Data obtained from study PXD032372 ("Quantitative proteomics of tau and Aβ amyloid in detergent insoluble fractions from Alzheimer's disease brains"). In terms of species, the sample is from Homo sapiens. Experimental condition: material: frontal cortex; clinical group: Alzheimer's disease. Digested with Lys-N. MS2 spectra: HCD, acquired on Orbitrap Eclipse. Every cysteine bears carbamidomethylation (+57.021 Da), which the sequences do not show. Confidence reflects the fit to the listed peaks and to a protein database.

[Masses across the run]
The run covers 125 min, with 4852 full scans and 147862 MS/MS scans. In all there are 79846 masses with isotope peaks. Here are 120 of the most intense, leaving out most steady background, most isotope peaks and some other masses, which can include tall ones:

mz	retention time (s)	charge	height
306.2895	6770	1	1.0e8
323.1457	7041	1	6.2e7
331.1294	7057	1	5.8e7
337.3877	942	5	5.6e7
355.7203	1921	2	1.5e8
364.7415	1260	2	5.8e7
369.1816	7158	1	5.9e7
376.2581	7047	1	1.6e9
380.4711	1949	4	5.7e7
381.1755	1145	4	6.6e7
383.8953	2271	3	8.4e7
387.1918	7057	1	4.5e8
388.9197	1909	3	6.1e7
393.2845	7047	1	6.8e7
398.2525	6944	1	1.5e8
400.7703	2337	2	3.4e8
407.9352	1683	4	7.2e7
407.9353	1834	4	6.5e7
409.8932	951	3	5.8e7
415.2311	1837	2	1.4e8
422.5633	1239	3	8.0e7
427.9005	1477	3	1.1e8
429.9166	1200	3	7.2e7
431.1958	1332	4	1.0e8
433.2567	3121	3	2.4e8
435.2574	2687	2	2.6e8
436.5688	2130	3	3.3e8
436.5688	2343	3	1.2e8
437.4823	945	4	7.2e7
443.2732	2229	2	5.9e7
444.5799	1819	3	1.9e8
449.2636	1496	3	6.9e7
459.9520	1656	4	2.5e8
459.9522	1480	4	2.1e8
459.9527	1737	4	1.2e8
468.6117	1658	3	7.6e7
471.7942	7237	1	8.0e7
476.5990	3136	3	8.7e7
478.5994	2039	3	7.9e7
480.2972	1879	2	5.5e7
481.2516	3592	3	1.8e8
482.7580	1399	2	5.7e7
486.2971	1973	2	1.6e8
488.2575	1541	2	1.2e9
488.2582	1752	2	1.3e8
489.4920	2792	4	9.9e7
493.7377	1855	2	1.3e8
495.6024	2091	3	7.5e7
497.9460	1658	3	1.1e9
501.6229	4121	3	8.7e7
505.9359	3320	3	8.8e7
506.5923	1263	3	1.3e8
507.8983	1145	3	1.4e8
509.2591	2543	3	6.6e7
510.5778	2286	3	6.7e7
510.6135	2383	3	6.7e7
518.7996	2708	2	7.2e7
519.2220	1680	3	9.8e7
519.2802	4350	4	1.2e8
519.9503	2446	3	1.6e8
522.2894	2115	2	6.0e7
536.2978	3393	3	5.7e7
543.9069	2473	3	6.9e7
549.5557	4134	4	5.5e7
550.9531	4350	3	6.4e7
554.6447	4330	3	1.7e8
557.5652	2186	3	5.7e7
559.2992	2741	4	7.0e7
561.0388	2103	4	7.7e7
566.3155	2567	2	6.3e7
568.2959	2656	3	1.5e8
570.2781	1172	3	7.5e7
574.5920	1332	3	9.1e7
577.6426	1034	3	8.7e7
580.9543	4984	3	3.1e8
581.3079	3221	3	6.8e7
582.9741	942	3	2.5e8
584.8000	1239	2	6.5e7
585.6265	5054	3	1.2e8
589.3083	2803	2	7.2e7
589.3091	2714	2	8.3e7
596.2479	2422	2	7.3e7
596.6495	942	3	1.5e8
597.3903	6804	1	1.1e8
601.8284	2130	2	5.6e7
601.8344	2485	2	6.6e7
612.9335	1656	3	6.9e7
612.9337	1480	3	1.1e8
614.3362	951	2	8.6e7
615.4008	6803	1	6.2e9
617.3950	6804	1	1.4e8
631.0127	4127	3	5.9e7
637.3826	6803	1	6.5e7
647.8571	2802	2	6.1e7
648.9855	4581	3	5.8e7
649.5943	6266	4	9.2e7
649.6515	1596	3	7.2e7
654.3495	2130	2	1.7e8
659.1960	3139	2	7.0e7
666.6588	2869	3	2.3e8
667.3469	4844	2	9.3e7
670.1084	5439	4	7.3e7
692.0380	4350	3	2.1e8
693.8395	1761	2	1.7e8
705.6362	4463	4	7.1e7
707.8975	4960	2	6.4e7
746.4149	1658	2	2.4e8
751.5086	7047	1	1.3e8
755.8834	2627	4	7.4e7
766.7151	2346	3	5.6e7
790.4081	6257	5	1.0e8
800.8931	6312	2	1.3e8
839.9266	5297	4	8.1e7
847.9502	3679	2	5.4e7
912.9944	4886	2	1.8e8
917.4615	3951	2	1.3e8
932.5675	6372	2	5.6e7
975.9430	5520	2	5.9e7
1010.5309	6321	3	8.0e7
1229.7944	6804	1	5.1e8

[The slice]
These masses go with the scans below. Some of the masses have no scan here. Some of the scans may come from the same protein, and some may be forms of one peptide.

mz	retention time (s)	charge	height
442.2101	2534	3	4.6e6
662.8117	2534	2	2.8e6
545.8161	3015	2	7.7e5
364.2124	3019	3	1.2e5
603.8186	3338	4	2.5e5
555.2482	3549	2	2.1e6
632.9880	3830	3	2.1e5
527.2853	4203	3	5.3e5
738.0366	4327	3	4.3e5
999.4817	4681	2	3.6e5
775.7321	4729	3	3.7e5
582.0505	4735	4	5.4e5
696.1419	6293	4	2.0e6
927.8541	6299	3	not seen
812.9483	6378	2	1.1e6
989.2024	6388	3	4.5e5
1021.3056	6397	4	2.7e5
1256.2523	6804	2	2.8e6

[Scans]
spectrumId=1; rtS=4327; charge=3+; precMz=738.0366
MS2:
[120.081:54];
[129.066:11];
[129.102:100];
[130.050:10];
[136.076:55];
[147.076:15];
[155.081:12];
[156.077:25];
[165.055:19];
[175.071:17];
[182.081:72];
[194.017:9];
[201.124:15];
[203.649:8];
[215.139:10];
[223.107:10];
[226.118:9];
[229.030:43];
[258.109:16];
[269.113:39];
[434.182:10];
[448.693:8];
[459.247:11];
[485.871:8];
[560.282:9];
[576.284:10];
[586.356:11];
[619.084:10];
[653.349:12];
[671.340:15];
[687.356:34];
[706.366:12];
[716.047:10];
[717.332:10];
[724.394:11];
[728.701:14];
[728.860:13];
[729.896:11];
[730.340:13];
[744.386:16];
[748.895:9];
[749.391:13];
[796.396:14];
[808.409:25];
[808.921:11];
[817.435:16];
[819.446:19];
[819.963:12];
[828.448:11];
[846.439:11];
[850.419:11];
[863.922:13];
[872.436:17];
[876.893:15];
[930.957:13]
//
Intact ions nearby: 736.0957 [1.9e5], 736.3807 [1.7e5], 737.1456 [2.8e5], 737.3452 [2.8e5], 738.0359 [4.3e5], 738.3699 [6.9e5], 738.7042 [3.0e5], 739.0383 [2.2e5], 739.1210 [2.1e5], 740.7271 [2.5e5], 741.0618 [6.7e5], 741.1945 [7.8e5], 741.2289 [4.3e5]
Sequence: KSKELTTEIDNNIEQISSY
Est. probability: 90%
Matched peaks:
* 136.076 = Imm-Y
* 182.081 = y_1
* 269.113 = y_2
* 459.247 = b_8++
* 586.356 = b_5
* 687.356 = b_12++
* 808.409 = b_14++
* 863.922 = b_15-NH3++
* 872.436 = b_15++

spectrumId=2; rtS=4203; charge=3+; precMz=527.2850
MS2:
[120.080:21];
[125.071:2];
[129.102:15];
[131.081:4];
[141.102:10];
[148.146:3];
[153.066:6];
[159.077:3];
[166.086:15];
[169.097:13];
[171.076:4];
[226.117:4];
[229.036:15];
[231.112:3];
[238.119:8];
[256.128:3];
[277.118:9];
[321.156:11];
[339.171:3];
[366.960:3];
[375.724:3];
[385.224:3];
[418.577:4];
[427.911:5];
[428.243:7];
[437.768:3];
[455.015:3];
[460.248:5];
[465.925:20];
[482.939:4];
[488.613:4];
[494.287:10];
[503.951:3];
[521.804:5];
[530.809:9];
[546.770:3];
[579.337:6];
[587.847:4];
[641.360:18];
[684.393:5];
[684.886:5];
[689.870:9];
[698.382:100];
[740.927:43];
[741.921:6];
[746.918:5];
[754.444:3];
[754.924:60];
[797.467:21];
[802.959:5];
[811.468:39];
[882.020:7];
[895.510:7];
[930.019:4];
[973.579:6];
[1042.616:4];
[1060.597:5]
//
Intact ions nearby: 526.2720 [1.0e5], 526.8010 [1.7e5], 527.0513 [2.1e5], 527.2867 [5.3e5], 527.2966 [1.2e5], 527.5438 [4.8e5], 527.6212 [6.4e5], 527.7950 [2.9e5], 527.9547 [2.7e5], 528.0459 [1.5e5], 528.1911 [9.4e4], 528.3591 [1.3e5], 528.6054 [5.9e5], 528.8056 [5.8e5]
Sequence: KLTFREVVSPQEF
Est. probability: 90%
Matched peaks:
* 120.080 = Imm-F
* 166.086 = y_1
* 277.118 = y_2-H2O
* 521.804 = b_9-H2O++
* 530.809 = b_9++
* 579.337 = b_10++
* 973.579 = b_8

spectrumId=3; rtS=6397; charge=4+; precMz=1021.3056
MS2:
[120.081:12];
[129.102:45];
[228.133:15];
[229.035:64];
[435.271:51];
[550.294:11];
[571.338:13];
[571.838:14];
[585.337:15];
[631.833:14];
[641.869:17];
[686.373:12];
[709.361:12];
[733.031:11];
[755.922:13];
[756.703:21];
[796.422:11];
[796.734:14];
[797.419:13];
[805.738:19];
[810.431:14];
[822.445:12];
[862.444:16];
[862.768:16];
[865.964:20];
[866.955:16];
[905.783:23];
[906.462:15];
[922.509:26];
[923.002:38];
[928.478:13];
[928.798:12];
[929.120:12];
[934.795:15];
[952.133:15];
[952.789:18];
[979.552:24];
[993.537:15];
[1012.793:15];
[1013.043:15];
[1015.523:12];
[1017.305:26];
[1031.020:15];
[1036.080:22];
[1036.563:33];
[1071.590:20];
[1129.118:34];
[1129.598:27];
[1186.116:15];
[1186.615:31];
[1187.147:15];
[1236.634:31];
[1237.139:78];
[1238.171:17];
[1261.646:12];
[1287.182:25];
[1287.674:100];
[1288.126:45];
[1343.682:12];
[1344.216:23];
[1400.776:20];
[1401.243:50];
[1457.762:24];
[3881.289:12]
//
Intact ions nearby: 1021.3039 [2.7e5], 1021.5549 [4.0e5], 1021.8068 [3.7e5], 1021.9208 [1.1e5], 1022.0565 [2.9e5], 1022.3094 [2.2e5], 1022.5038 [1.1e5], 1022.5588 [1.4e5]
Sequence: KTIDDLKNQILNLTTDNANILLQIDNARLAADDFRL
Est. probability: 90%
Matched peaks:
* 120.081 = Imm-F
* 435.271 = y_3
* 550.294 = y_4
* 585.337 = b_10++
* 641.869 = b_11++
* 686.373 = b_6
* 709.361 = b_19+++
* 822.445 = b_22+++
* 865.964 = y_15++
* 922.509 = y_16++
* 1036.080 = y_18++
* 1071.590 = y_19++
* 1129.598 = y_10-H2O
* 1186.116 = y_21++
* 1186.615 = y_21++ 13C
* 1236.634 = y_22++
* 1237.139 = y_22++ 13C
* 1261.646 = y_11
* 1287.182 = y_23++

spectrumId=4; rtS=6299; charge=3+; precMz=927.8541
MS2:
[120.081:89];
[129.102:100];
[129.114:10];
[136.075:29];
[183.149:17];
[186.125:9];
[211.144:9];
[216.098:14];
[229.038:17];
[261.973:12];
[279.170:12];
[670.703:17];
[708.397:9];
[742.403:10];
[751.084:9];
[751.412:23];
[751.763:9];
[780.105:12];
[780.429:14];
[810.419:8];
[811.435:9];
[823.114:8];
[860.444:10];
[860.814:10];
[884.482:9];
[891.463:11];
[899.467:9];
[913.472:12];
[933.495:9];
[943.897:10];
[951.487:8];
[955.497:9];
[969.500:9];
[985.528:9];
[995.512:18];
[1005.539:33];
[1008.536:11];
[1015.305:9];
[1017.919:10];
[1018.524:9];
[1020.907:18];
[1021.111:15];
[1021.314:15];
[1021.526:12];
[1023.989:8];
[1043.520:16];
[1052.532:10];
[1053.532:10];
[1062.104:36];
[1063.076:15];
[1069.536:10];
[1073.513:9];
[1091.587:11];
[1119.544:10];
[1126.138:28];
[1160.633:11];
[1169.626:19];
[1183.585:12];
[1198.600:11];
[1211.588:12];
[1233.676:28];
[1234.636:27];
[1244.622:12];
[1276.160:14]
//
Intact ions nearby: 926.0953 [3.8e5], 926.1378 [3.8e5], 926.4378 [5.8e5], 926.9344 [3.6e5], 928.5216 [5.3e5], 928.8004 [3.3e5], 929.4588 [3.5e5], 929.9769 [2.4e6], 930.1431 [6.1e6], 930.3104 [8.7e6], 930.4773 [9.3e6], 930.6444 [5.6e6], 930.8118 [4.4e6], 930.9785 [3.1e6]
Sequence: KSEITELRRNVQALEIELQSQLAL
Est. probability: 90%
Matched peaks:
* 129.114 = Imm-R
* 884.482 = b_15++
* 1005.539 = b_17++
* 1062.104 = b_18++
* 1126.138 = b_19++
* 1160.633 = b_20-H2O++
* 1169.626 = b_20++
* 1233.676 = b_21++

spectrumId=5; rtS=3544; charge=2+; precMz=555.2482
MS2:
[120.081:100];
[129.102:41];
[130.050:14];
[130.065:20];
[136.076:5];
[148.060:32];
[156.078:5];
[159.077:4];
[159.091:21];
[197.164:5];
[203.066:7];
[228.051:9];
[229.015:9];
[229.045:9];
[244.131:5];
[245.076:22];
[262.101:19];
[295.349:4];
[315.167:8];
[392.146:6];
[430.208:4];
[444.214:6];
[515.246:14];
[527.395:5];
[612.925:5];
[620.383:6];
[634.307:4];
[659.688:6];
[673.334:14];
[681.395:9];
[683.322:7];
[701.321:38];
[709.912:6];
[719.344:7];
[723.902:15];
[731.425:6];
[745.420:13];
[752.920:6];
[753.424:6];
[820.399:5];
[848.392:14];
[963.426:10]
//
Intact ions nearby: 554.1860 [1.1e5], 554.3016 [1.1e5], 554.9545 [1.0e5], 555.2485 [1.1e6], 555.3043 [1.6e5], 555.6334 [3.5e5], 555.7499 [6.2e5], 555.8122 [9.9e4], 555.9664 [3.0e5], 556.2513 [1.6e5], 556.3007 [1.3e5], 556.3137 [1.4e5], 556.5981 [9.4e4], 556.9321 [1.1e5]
Sequence: KDAEAWFNE
Est. probability: 99%
Matched peaks:
* 120.081 = Imm-F
* 130.050 = y_1-H2O
* 148.060 = y_1
* 159.091 = Imm-W
* 244.131 = b_2
* 245.076 = y_2-NH3
* 262.101 = y_2
* 315.167 = b_3
* 392.146 = y_3-NH3
* 444.214 = b_4
* 515.246 = b_5
* 673.334 = a_6
* 683.322 = b_6-H2O
* 701.321 = b_6
* 820.399 = a_7
* 848.392 = b_7

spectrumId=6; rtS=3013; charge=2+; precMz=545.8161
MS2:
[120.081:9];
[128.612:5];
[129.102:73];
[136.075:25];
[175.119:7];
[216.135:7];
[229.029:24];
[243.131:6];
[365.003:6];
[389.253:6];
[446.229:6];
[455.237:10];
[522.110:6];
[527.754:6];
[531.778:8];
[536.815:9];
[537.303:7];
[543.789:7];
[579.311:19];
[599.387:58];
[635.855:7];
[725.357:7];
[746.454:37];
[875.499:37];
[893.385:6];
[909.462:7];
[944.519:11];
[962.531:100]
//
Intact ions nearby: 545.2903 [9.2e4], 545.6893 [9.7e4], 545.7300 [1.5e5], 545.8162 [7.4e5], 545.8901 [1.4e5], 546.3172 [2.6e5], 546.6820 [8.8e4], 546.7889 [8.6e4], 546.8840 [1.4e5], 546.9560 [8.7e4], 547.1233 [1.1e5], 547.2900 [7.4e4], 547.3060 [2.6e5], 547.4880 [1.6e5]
Sequence: KSEFPIRTL
Est. probability: 99%
Matched peaks:
* 120.081 = Imm-F
* 216.135 = b_2
* 389.253 = y_3
* 536.815 = p-H2O++
* 537.303 = p-NH3++
* 599.387 = y_5
* 746.454 = y_6
* 875.499 = y_7
* 944.519 = y_8-H2O
* 962.531 = y_8

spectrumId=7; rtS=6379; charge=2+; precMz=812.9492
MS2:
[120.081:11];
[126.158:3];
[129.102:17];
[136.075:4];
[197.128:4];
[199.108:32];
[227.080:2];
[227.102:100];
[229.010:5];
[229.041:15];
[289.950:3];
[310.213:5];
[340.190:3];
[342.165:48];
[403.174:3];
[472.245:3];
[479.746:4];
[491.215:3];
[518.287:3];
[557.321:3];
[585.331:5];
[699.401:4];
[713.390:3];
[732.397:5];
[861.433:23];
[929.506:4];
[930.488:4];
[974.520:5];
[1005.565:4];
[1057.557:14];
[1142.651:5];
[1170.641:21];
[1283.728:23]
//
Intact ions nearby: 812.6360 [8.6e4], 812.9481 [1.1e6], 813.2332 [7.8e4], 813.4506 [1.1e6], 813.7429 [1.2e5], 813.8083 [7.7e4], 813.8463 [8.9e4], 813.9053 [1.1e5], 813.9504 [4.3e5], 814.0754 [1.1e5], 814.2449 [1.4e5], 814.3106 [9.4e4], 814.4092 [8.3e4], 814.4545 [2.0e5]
Sequence: KLDDIFEPVLIPEP
Est. probability: 90%
Matched peaks:
* 120.081 = Imm-F
* 197.128 = PV internal
* 227.102 = y_2-H2O
* 310.213 = PVL internal
* 340.190 = b_3-NH3
* 342.165 = y_3
* 472.245 = b_4
* 479.746 = b_8++
* 491.215 = DDIF internal
* 585.331 = b_5
* 732.397 = b_6
* 861.433 = b_7
* 1057.557 = b_9
* 1142.651 = a_10
* 1170.641 = b_10
* 1283.728 = b_11

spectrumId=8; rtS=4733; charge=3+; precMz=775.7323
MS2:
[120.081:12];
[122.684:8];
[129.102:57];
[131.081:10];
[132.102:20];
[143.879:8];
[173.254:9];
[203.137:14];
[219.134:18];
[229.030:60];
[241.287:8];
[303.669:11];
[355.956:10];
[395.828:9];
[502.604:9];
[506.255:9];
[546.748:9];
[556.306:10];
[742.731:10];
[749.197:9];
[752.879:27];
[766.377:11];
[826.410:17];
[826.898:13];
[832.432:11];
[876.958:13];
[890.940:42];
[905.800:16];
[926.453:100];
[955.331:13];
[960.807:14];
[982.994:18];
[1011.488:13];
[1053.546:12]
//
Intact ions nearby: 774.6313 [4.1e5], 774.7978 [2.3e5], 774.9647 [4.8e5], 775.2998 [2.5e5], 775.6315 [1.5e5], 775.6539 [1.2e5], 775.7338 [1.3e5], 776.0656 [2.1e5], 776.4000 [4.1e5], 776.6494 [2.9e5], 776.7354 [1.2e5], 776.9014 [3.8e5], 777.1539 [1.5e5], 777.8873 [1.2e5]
Sequence: KHINDSAPEVRDAAFEALGTAL
Est. probability: 90%
Matched peaks:
* 120.081 = Imm-F
* 132.102 = y_1
* 203.137 = y_2
* 752.879 = b_14++
* 766.377 = b_7
* 826.410 = b_15++
* 890.940 = b_16++
* 926.453 = b_17++
* 982.994 = b_18++
* 1011.488 = b_19++

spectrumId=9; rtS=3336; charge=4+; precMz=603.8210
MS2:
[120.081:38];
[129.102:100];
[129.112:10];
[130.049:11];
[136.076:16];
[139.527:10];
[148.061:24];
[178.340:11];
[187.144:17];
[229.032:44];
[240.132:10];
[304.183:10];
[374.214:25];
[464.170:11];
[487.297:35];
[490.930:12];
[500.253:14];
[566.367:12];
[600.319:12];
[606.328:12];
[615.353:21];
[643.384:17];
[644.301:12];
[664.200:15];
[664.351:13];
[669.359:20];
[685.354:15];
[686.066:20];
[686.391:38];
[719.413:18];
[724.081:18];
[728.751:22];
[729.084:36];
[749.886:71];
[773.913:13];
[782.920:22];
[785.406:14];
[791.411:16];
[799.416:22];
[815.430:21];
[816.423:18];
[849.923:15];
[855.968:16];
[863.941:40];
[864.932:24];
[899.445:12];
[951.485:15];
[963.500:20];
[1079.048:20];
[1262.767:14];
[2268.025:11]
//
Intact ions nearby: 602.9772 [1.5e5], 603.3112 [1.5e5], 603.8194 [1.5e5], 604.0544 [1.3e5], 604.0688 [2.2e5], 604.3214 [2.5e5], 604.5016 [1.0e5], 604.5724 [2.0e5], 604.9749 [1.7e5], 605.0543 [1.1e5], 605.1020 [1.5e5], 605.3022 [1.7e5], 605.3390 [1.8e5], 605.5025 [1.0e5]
Sequence: KREDDEKRIQAEVEAQLARQ
Est. probability: 90%
Matched peaks:
* 129.112 = Imm-R
* 130.049 = y_1-NH3
* 374.214 = y_3
* 487.297 = y_4
* 500.253 = b_12+++
* 615.353 = y_5
* 644.301 = b_5
* 669.359 = y_6-NH3
* 685.354 = b_11++
* 686.391 = y_6
* 749.886 = b_12++
* 799.416 = b_13++
* 815.430 = y_7
* 863.941 = b_14++
* 899.445 = b_15++
* 963.500 = b_16++

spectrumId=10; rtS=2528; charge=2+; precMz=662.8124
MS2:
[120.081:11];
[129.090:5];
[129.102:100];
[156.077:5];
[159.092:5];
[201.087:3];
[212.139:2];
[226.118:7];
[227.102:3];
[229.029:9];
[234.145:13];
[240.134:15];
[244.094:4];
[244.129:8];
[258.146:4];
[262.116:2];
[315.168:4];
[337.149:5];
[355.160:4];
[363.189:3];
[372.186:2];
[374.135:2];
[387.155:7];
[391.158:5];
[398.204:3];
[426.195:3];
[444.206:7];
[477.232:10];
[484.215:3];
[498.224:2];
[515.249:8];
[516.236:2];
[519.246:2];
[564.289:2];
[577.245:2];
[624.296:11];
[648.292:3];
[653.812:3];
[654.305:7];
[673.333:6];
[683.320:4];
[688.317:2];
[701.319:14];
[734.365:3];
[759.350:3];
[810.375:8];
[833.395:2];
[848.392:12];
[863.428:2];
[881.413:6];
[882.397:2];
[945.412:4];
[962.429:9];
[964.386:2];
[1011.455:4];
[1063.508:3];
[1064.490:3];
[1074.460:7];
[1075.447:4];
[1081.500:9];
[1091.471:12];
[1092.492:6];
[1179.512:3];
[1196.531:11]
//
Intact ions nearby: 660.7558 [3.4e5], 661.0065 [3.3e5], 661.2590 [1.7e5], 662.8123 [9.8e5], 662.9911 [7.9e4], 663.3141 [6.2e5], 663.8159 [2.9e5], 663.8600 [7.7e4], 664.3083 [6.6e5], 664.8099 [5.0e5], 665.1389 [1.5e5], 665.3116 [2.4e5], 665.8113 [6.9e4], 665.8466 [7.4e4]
Against scan 5, the neutral mass is about 215.13 Da heavier. Recurring here: scan 5's b_2, b_3, b_4, b_5, b_6 and b_7. Moved by the same mass: scan 5's y_1 to 363.189 (y_3 here), y_2 to 477.232 (y_4 here).
Sequence: KDAEAWFNEKS
Est. probability: 99%
Matched peaks:
* 120.081 = Imm-F
* 159.092 = Imm-W
* 201.087 = AE internal
* 226.118 = b_2-H2O
* 227.102 = b_2-NH3
* 234.145 = y_2
* 240.134 = EK-H2O internal
* 244.094 = NE internal
* 244.129 = b_2
* 258.146 = EK internal
* 262.116 = FN internal
* 315.168 = b_3
* 363.189 = y_3
* 372.186 = NEK internal
* 391.158 = FNE internal
* 426.195 = b_4-H2O
* 444.206 = b_4
* 477.232 = y_4
* 498.224 = b_5-NH3
* 515.249 = b_5
* 624.296 = y_5
* 653.812 = p-H2O++
* 654.305 = p-NH3++
* 673.333 = a_6
* 683.320 = b_6-H2O
* 701.319 = b_6
* 810.375 = y_6
* 848.392 = b_7
* 881.413 = y_7
* 945.412 = b_8-NH3
* 962.429 = b_8
* 1074.460 = b_9-NH3
* 1081.500 = y_9
* 1091.471 = b_9
* 1179.512 = y_10-NH3
* 1196.531 = y_10

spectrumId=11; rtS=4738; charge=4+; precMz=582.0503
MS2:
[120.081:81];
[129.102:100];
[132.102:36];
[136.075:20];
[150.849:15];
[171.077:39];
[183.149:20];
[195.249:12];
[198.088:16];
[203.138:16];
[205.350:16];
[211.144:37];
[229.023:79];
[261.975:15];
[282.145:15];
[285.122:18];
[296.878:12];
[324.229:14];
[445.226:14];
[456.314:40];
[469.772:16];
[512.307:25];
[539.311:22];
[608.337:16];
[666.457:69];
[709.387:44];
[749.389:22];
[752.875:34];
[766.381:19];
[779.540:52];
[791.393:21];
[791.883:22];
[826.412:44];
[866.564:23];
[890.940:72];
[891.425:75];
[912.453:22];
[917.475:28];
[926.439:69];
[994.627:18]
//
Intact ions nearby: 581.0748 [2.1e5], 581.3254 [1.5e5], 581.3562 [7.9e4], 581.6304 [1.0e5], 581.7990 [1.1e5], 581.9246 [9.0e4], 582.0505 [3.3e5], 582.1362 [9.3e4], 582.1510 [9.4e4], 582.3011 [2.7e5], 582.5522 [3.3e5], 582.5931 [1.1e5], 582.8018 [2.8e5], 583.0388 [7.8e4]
The same neutral mass as scan 8, in a different charge state and at about the same time. Recurring here: scan 8's b_7, b_14++, b_15++, b_16++, b_17++, y_1 and y_2.
Sequence: KHINDSAPEVRDAAFEALGTAL
Est. probability: 90%
Matched peaks:
* 120.081 = Imm-F
* 132.102 = y_1
* 203.138 = y_2
* 752.875 = b_14++
* 766.381 = b_7
* 826.412 = b_15++
* 890.940 = b_16++
* 926.439 = b_17++

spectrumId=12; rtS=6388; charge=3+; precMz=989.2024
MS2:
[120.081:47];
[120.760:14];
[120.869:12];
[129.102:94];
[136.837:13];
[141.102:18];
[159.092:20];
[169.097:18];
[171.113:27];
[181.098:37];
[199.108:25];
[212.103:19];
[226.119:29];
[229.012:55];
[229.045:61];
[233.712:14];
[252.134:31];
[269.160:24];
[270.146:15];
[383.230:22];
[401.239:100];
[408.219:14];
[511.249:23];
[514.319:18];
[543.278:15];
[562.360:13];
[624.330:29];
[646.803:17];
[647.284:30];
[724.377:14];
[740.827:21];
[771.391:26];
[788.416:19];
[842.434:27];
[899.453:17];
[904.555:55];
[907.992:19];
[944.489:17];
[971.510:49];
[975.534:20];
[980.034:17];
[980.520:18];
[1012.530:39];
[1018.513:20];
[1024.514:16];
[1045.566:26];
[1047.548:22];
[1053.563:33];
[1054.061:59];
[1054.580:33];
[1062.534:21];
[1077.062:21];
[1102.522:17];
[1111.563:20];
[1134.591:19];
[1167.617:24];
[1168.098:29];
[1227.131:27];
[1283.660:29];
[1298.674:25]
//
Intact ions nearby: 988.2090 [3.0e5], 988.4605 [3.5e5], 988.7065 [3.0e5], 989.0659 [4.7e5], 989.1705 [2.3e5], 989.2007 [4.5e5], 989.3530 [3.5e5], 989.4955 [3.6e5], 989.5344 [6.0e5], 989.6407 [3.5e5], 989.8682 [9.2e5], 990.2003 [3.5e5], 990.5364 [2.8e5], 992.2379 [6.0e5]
Sequence: KEGLDEVAGIINDAKFIQPNIGELPTAL
Est. probability: 90%
Matched peaks:
* 120.081 = Imm-F
* 252.134 = PTA-H2O internal
* 270.146 = PTA internal
* 383.230 = y_4-H2O
* 401.239 = y_4
* 511.249 = PNIGE internal
* 514.319 = y_5
* 543.278 = b_5
* 771.391 = b_7
* 842.434 = b_8
* 899.453 = b_9
* 971.510 = b_18++
* 1012.530 = b_10
* 1053.563 = y_20-H2O++
* 1054.061 = y_20-NH3++
* 1077.062 = b_20++

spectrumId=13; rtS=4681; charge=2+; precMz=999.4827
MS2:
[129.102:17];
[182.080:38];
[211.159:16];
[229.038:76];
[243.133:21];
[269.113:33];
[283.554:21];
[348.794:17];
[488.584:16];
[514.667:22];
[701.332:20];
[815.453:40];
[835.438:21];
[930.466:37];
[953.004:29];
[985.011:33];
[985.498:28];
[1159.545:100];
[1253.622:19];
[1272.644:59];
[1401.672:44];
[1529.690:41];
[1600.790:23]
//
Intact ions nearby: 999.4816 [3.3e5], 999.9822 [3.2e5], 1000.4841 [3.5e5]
Compared with scan 1, the neutral mass is about 214.14 Da lighter. The peaks in common include scan 1's y_1 and y_2. Moved by the same mass, divided by the ion's charge: scan 1's b_14++ to 701.332 (b_12++ here).
Sequence: KELTTEIDNN(+0.98)IEQISSY
Est. probability: 65%
Other candidates: KELTTEIDN(+0.98)NIEQISSY, 25%
Matched peaks (first sequence):
* 182.080 = y_1
* 243.133 = EL internal
* 269.113 = y_2
* 701.332 = b_12++
* 815.453 = b_7
* 930.466 = b_8
* 1159.545 = b_10
* 1272.644 = b_11
* 1401.672 = b_12

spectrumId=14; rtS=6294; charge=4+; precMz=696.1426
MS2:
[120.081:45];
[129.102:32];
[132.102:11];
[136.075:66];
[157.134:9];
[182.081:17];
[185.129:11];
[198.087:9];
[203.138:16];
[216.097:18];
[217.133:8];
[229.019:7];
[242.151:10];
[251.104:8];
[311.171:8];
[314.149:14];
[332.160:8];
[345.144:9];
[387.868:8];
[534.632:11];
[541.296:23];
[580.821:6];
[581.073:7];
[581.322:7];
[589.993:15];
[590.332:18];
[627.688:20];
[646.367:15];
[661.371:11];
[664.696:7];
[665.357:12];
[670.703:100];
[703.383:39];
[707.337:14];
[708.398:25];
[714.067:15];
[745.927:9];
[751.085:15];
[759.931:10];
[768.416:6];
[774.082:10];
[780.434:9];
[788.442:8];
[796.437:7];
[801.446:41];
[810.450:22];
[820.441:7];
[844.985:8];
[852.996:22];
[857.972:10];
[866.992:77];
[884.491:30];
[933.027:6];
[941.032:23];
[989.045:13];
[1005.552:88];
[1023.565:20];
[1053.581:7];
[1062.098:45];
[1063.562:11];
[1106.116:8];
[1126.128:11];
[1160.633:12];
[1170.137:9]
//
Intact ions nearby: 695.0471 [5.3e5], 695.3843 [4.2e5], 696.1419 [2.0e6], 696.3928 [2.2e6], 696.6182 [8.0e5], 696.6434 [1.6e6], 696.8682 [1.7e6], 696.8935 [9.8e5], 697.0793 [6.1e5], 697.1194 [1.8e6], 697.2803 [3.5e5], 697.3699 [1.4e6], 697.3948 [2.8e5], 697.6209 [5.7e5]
Same neutral mass as scan 4, in a different charge state and at about the same time. Shared peaks include scan 4's b_15++, b_17++, b_18++ and b_19++.
Sequence: KSEITELRRNVQALEIELQSQLAL
Est. probability: 90%
Matched peaks:
* 132.102 = y_1
* 185.129 = y_2-H2O
* 198.087 = QS-H2O internal
* 203.138 = y_2
* 216.097 = QS internal
* 242.151 = LQ internal
* 541.296 = b_5-H2O
* 589.993 = b_15+++
* 590.332 = b_15+++ 13C
* 627.688 = b_16+++
* 670.703 = b_17+++
* 708.398 = b_18+++
* 751.085 = b_19+++
* 801.446 = b_7
* 884.491 = b_15++
* 941.032 = b_16++
* 1005.552 = b_17++
* 1053.581 = b_18-NH3++
* 1062.098 = b_18++
* 1126.128 = b_19++
* 1160.633 = b_20-H2O++

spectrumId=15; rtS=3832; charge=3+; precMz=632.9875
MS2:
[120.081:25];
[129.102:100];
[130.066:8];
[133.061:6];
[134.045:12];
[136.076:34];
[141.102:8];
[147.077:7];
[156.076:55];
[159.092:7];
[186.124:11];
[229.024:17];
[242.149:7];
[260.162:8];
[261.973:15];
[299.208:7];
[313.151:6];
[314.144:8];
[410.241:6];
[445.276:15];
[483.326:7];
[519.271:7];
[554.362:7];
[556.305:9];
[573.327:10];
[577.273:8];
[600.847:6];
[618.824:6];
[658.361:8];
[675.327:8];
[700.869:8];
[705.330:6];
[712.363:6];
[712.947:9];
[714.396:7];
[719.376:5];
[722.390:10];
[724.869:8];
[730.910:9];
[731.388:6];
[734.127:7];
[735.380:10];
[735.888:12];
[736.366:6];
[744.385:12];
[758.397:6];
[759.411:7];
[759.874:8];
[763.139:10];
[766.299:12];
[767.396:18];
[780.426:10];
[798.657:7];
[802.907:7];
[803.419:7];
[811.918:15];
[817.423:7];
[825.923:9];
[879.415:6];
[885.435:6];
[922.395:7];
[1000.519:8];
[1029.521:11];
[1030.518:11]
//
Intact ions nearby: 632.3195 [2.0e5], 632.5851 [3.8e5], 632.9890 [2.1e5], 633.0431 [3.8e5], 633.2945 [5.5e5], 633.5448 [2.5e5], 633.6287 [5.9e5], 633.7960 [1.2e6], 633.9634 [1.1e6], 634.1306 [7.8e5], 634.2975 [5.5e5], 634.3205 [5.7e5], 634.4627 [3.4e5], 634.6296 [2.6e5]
Sequence: KVTM(+15.99)QNLNDRLASYLD
Est. probability: 75%
Matched peaks:
* 134.045 = y_1
* 136.076 = Imm-Y
* 700.869 = b_12++
* 735.380 = b_13-H2O++
* 735.888 = b_13-H2O++ 13C
* 744.385 = b_13++
* 825.923 = b_14++

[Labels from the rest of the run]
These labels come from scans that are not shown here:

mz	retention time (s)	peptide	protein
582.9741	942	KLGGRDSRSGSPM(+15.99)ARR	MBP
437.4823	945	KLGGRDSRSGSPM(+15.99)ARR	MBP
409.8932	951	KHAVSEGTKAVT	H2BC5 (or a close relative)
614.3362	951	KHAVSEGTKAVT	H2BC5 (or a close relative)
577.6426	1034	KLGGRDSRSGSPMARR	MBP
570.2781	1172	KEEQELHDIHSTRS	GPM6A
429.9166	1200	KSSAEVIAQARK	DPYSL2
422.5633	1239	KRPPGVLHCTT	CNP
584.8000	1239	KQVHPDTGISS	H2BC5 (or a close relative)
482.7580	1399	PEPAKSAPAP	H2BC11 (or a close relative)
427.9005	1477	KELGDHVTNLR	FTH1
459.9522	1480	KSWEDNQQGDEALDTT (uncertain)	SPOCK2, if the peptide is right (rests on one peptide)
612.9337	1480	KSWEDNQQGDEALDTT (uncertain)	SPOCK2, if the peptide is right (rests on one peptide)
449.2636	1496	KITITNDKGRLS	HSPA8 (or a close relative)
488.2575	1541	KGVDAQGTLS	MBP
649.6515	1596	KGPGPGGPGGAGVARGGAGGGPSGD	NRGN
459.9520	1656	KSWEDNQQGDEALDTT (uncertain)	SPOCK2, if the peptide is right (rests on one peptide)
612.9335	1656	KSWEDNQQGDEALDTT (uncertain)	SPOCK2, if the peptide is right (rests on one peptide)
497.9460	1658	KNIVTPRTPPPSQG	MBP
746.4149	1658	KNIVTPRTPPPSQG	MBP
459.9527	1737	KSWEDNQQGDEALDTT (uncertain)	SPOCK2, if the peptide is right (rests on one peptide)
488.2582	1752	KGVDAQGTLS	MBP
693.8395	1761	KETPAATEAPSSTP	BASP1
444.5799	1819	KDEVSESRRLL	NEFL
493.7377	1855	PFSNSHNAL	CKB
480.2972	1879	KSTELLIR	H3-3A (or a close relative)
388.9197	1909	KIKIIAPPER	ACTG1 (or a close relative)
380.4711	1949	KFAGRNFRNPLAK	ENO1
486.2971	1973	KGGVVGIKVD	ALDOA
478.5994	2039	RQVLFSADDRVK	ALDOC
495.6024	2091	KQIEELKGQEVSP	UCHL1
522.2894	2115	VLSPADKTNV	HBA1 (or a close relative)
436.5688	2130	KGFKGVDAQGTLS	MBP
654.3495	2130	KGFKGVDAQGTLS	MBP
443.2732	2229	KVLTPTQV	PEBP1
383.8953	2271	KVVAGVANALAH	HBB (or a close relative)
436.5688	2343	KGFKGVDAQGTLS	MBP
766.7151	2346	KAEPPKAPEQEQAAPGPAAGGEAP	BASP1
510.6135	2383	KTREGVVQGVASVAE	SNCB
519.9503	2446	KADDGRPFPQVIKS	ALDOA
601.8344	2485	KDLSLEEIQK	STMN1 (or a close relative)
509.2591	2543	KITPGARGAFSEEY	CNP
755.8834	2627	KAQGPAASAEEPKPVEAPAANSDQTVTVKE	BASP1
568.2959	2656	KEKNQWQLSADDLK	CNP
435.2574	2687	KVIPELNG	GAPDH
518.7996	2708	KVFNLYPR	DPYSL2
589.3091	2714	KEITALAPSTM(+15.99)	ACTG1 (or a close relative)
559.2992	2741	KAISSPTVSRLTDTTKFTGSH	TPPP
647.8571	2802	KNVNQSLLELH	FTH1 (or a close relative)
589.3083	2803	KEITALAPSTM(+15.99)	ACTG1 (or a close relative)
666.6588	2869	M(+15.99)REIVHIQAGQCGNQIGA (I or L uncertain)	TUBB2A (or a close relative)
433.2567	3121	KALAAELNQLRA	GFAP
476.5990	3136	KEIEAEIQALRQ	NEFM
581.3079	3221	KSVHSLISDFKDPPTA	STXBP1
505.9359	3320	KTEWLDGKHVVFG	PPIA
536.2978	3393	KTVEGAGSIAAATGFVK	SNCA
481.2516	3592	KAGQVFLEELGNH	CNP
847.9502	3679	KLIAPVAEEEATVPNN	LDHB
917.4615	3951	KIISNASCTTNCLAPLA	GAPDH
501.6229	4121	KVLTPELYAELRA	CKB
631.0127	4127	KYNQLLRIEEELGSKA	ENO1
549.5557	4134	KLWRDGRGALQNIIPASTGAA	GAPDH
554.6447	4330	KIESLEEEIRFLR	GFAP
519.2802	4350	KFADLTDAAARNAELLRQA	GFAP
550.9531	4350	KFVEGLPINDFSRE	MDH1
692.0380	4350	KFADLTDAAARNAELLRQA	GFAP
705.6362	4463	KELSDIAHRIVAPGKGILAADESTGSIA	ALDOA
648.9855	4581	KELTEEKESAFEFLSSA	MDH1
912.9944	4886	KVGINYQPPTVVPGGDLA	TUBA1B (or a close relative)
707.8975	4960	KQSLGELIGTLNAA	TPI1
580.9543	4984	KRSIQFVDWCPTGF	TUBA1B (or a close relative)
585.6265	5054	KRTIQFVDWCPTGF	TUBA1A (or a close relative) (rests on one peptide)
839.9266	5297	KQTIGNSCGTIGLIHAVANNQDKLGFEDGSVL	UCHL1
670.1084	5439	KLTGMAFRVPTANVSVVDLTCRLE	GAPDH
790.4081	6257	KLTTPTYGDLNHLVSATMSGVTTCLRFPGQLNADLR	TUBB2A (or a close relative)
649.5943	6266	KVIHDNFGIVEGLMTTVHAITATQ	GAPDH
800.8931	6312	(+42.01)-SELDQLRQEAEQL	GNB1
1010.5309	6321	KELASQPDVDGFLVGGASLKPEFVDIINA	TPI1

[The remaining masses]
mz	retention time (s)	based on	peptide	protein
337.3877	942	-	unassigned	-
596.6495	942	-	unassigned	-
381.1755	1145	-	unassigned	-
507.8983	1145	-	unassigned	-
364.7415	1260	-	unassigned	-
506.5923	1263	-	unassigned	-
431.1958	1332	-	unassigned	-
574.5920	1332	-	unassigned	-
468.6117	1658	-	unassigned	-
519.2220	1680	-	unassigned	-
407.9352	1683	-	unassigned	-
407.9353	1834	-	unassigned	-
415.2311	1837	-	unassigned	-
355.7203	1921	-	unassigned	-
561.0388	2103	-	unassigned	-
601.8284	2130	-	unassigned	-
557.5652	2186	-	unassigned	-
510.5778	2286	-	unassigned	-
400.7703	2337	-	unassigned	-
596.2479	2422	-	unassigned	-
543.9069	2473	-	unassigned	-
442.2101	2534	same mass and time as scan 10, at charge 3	KDAEAWFNEKS	KRT10 (or a close relative), a contaminant
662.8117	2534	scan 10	KDAEAWFNEKS	KRT10 (or a close relative), a contaminant
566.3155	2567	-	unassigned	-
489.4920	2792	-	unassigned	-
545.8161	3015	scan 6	KSEFPIRTL	CKAP5
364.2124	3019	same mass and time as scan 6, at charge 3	KSEFPIRTL	CKAP5
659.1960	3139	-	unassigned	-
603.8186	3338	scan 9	KREDDEKRIQAEVEAQLARQ	MYO6
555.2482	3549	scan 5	KDAEAWFNE	KRT10 (or a close relative), a contaminant
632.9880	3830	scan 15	KVTM(+15.99)QNLNDRLASYLD (uncertain)	KRT10 (or a close relative), a contaminant, if the peptide is right
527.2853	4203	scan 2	KLTFREVVSPQEF	NCAM2
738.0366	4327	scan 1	KSKELTTEIDNNIEQISSY	KRT10 (or a close relative), a contaminant
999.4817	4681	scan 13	KELTTEIDNN(+0.98)IEQISSY (site uncertain)	KRT10 (or a close relative), a contaminant
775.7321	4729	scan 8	KHINDSAPEVRDAAFEALGTAL	CKAP5
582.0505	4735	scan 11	KHINDSAPEVRDAAFEALGTAL	CKAP5
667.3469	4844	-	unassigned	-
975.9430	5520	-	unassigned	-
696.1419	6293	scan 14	KSEITELRRNVQALEIELQSQLAL	KRT10 (or a close relative), a contaminant
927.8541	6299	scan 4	KSEITELRRNVQALEIELQSQLAL	KRT10 (or a close relative), a contaminant
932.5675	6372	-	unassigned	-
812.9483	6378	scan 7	KLDDIFEPVLIPEP	CKAP5
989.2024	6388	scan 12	KEGLDEVAGIINDAKFIQPNIGELPTAL	CKAP5
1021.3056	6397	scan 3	KTIDDLKNQILNLTTDNANILLQIDNARLAADDFRL	KRT10 (or a close relative), a contaminant
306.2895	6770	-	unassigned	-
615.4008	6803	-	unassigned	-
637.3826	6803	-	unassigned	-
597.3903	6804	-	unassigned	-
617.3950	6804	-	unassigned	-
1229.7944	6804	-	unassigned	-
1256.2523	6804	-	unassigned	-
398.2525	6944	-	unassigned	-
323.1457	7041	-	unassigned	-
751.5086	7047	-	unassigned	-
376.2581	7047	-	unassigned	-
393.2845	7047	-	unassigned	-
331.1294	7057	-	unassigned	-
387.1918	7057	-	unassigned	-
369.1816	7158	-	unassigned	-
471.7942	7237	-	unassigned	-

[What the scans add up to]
- Scans 1, 3, 4, 5, 10, 13 and 14: 6 peptides of Keratin, type I cytoskeletal 10 (KRT10, P13645), a common contaminant. These scans cover residues 201-236 and 334-385 of its 584 residues. 2 of the peptides could also come from a close relative. Scan 15 may belong here too.
- Scans 6, 7, 8, 11 and 12: 4 peptides of Cytoskeleton-associated protein 5 (CKAP5, Q14008). These scans cover residues 446-467, 878-905, 1509-1522 and 1752-1760 of its 2032 residues.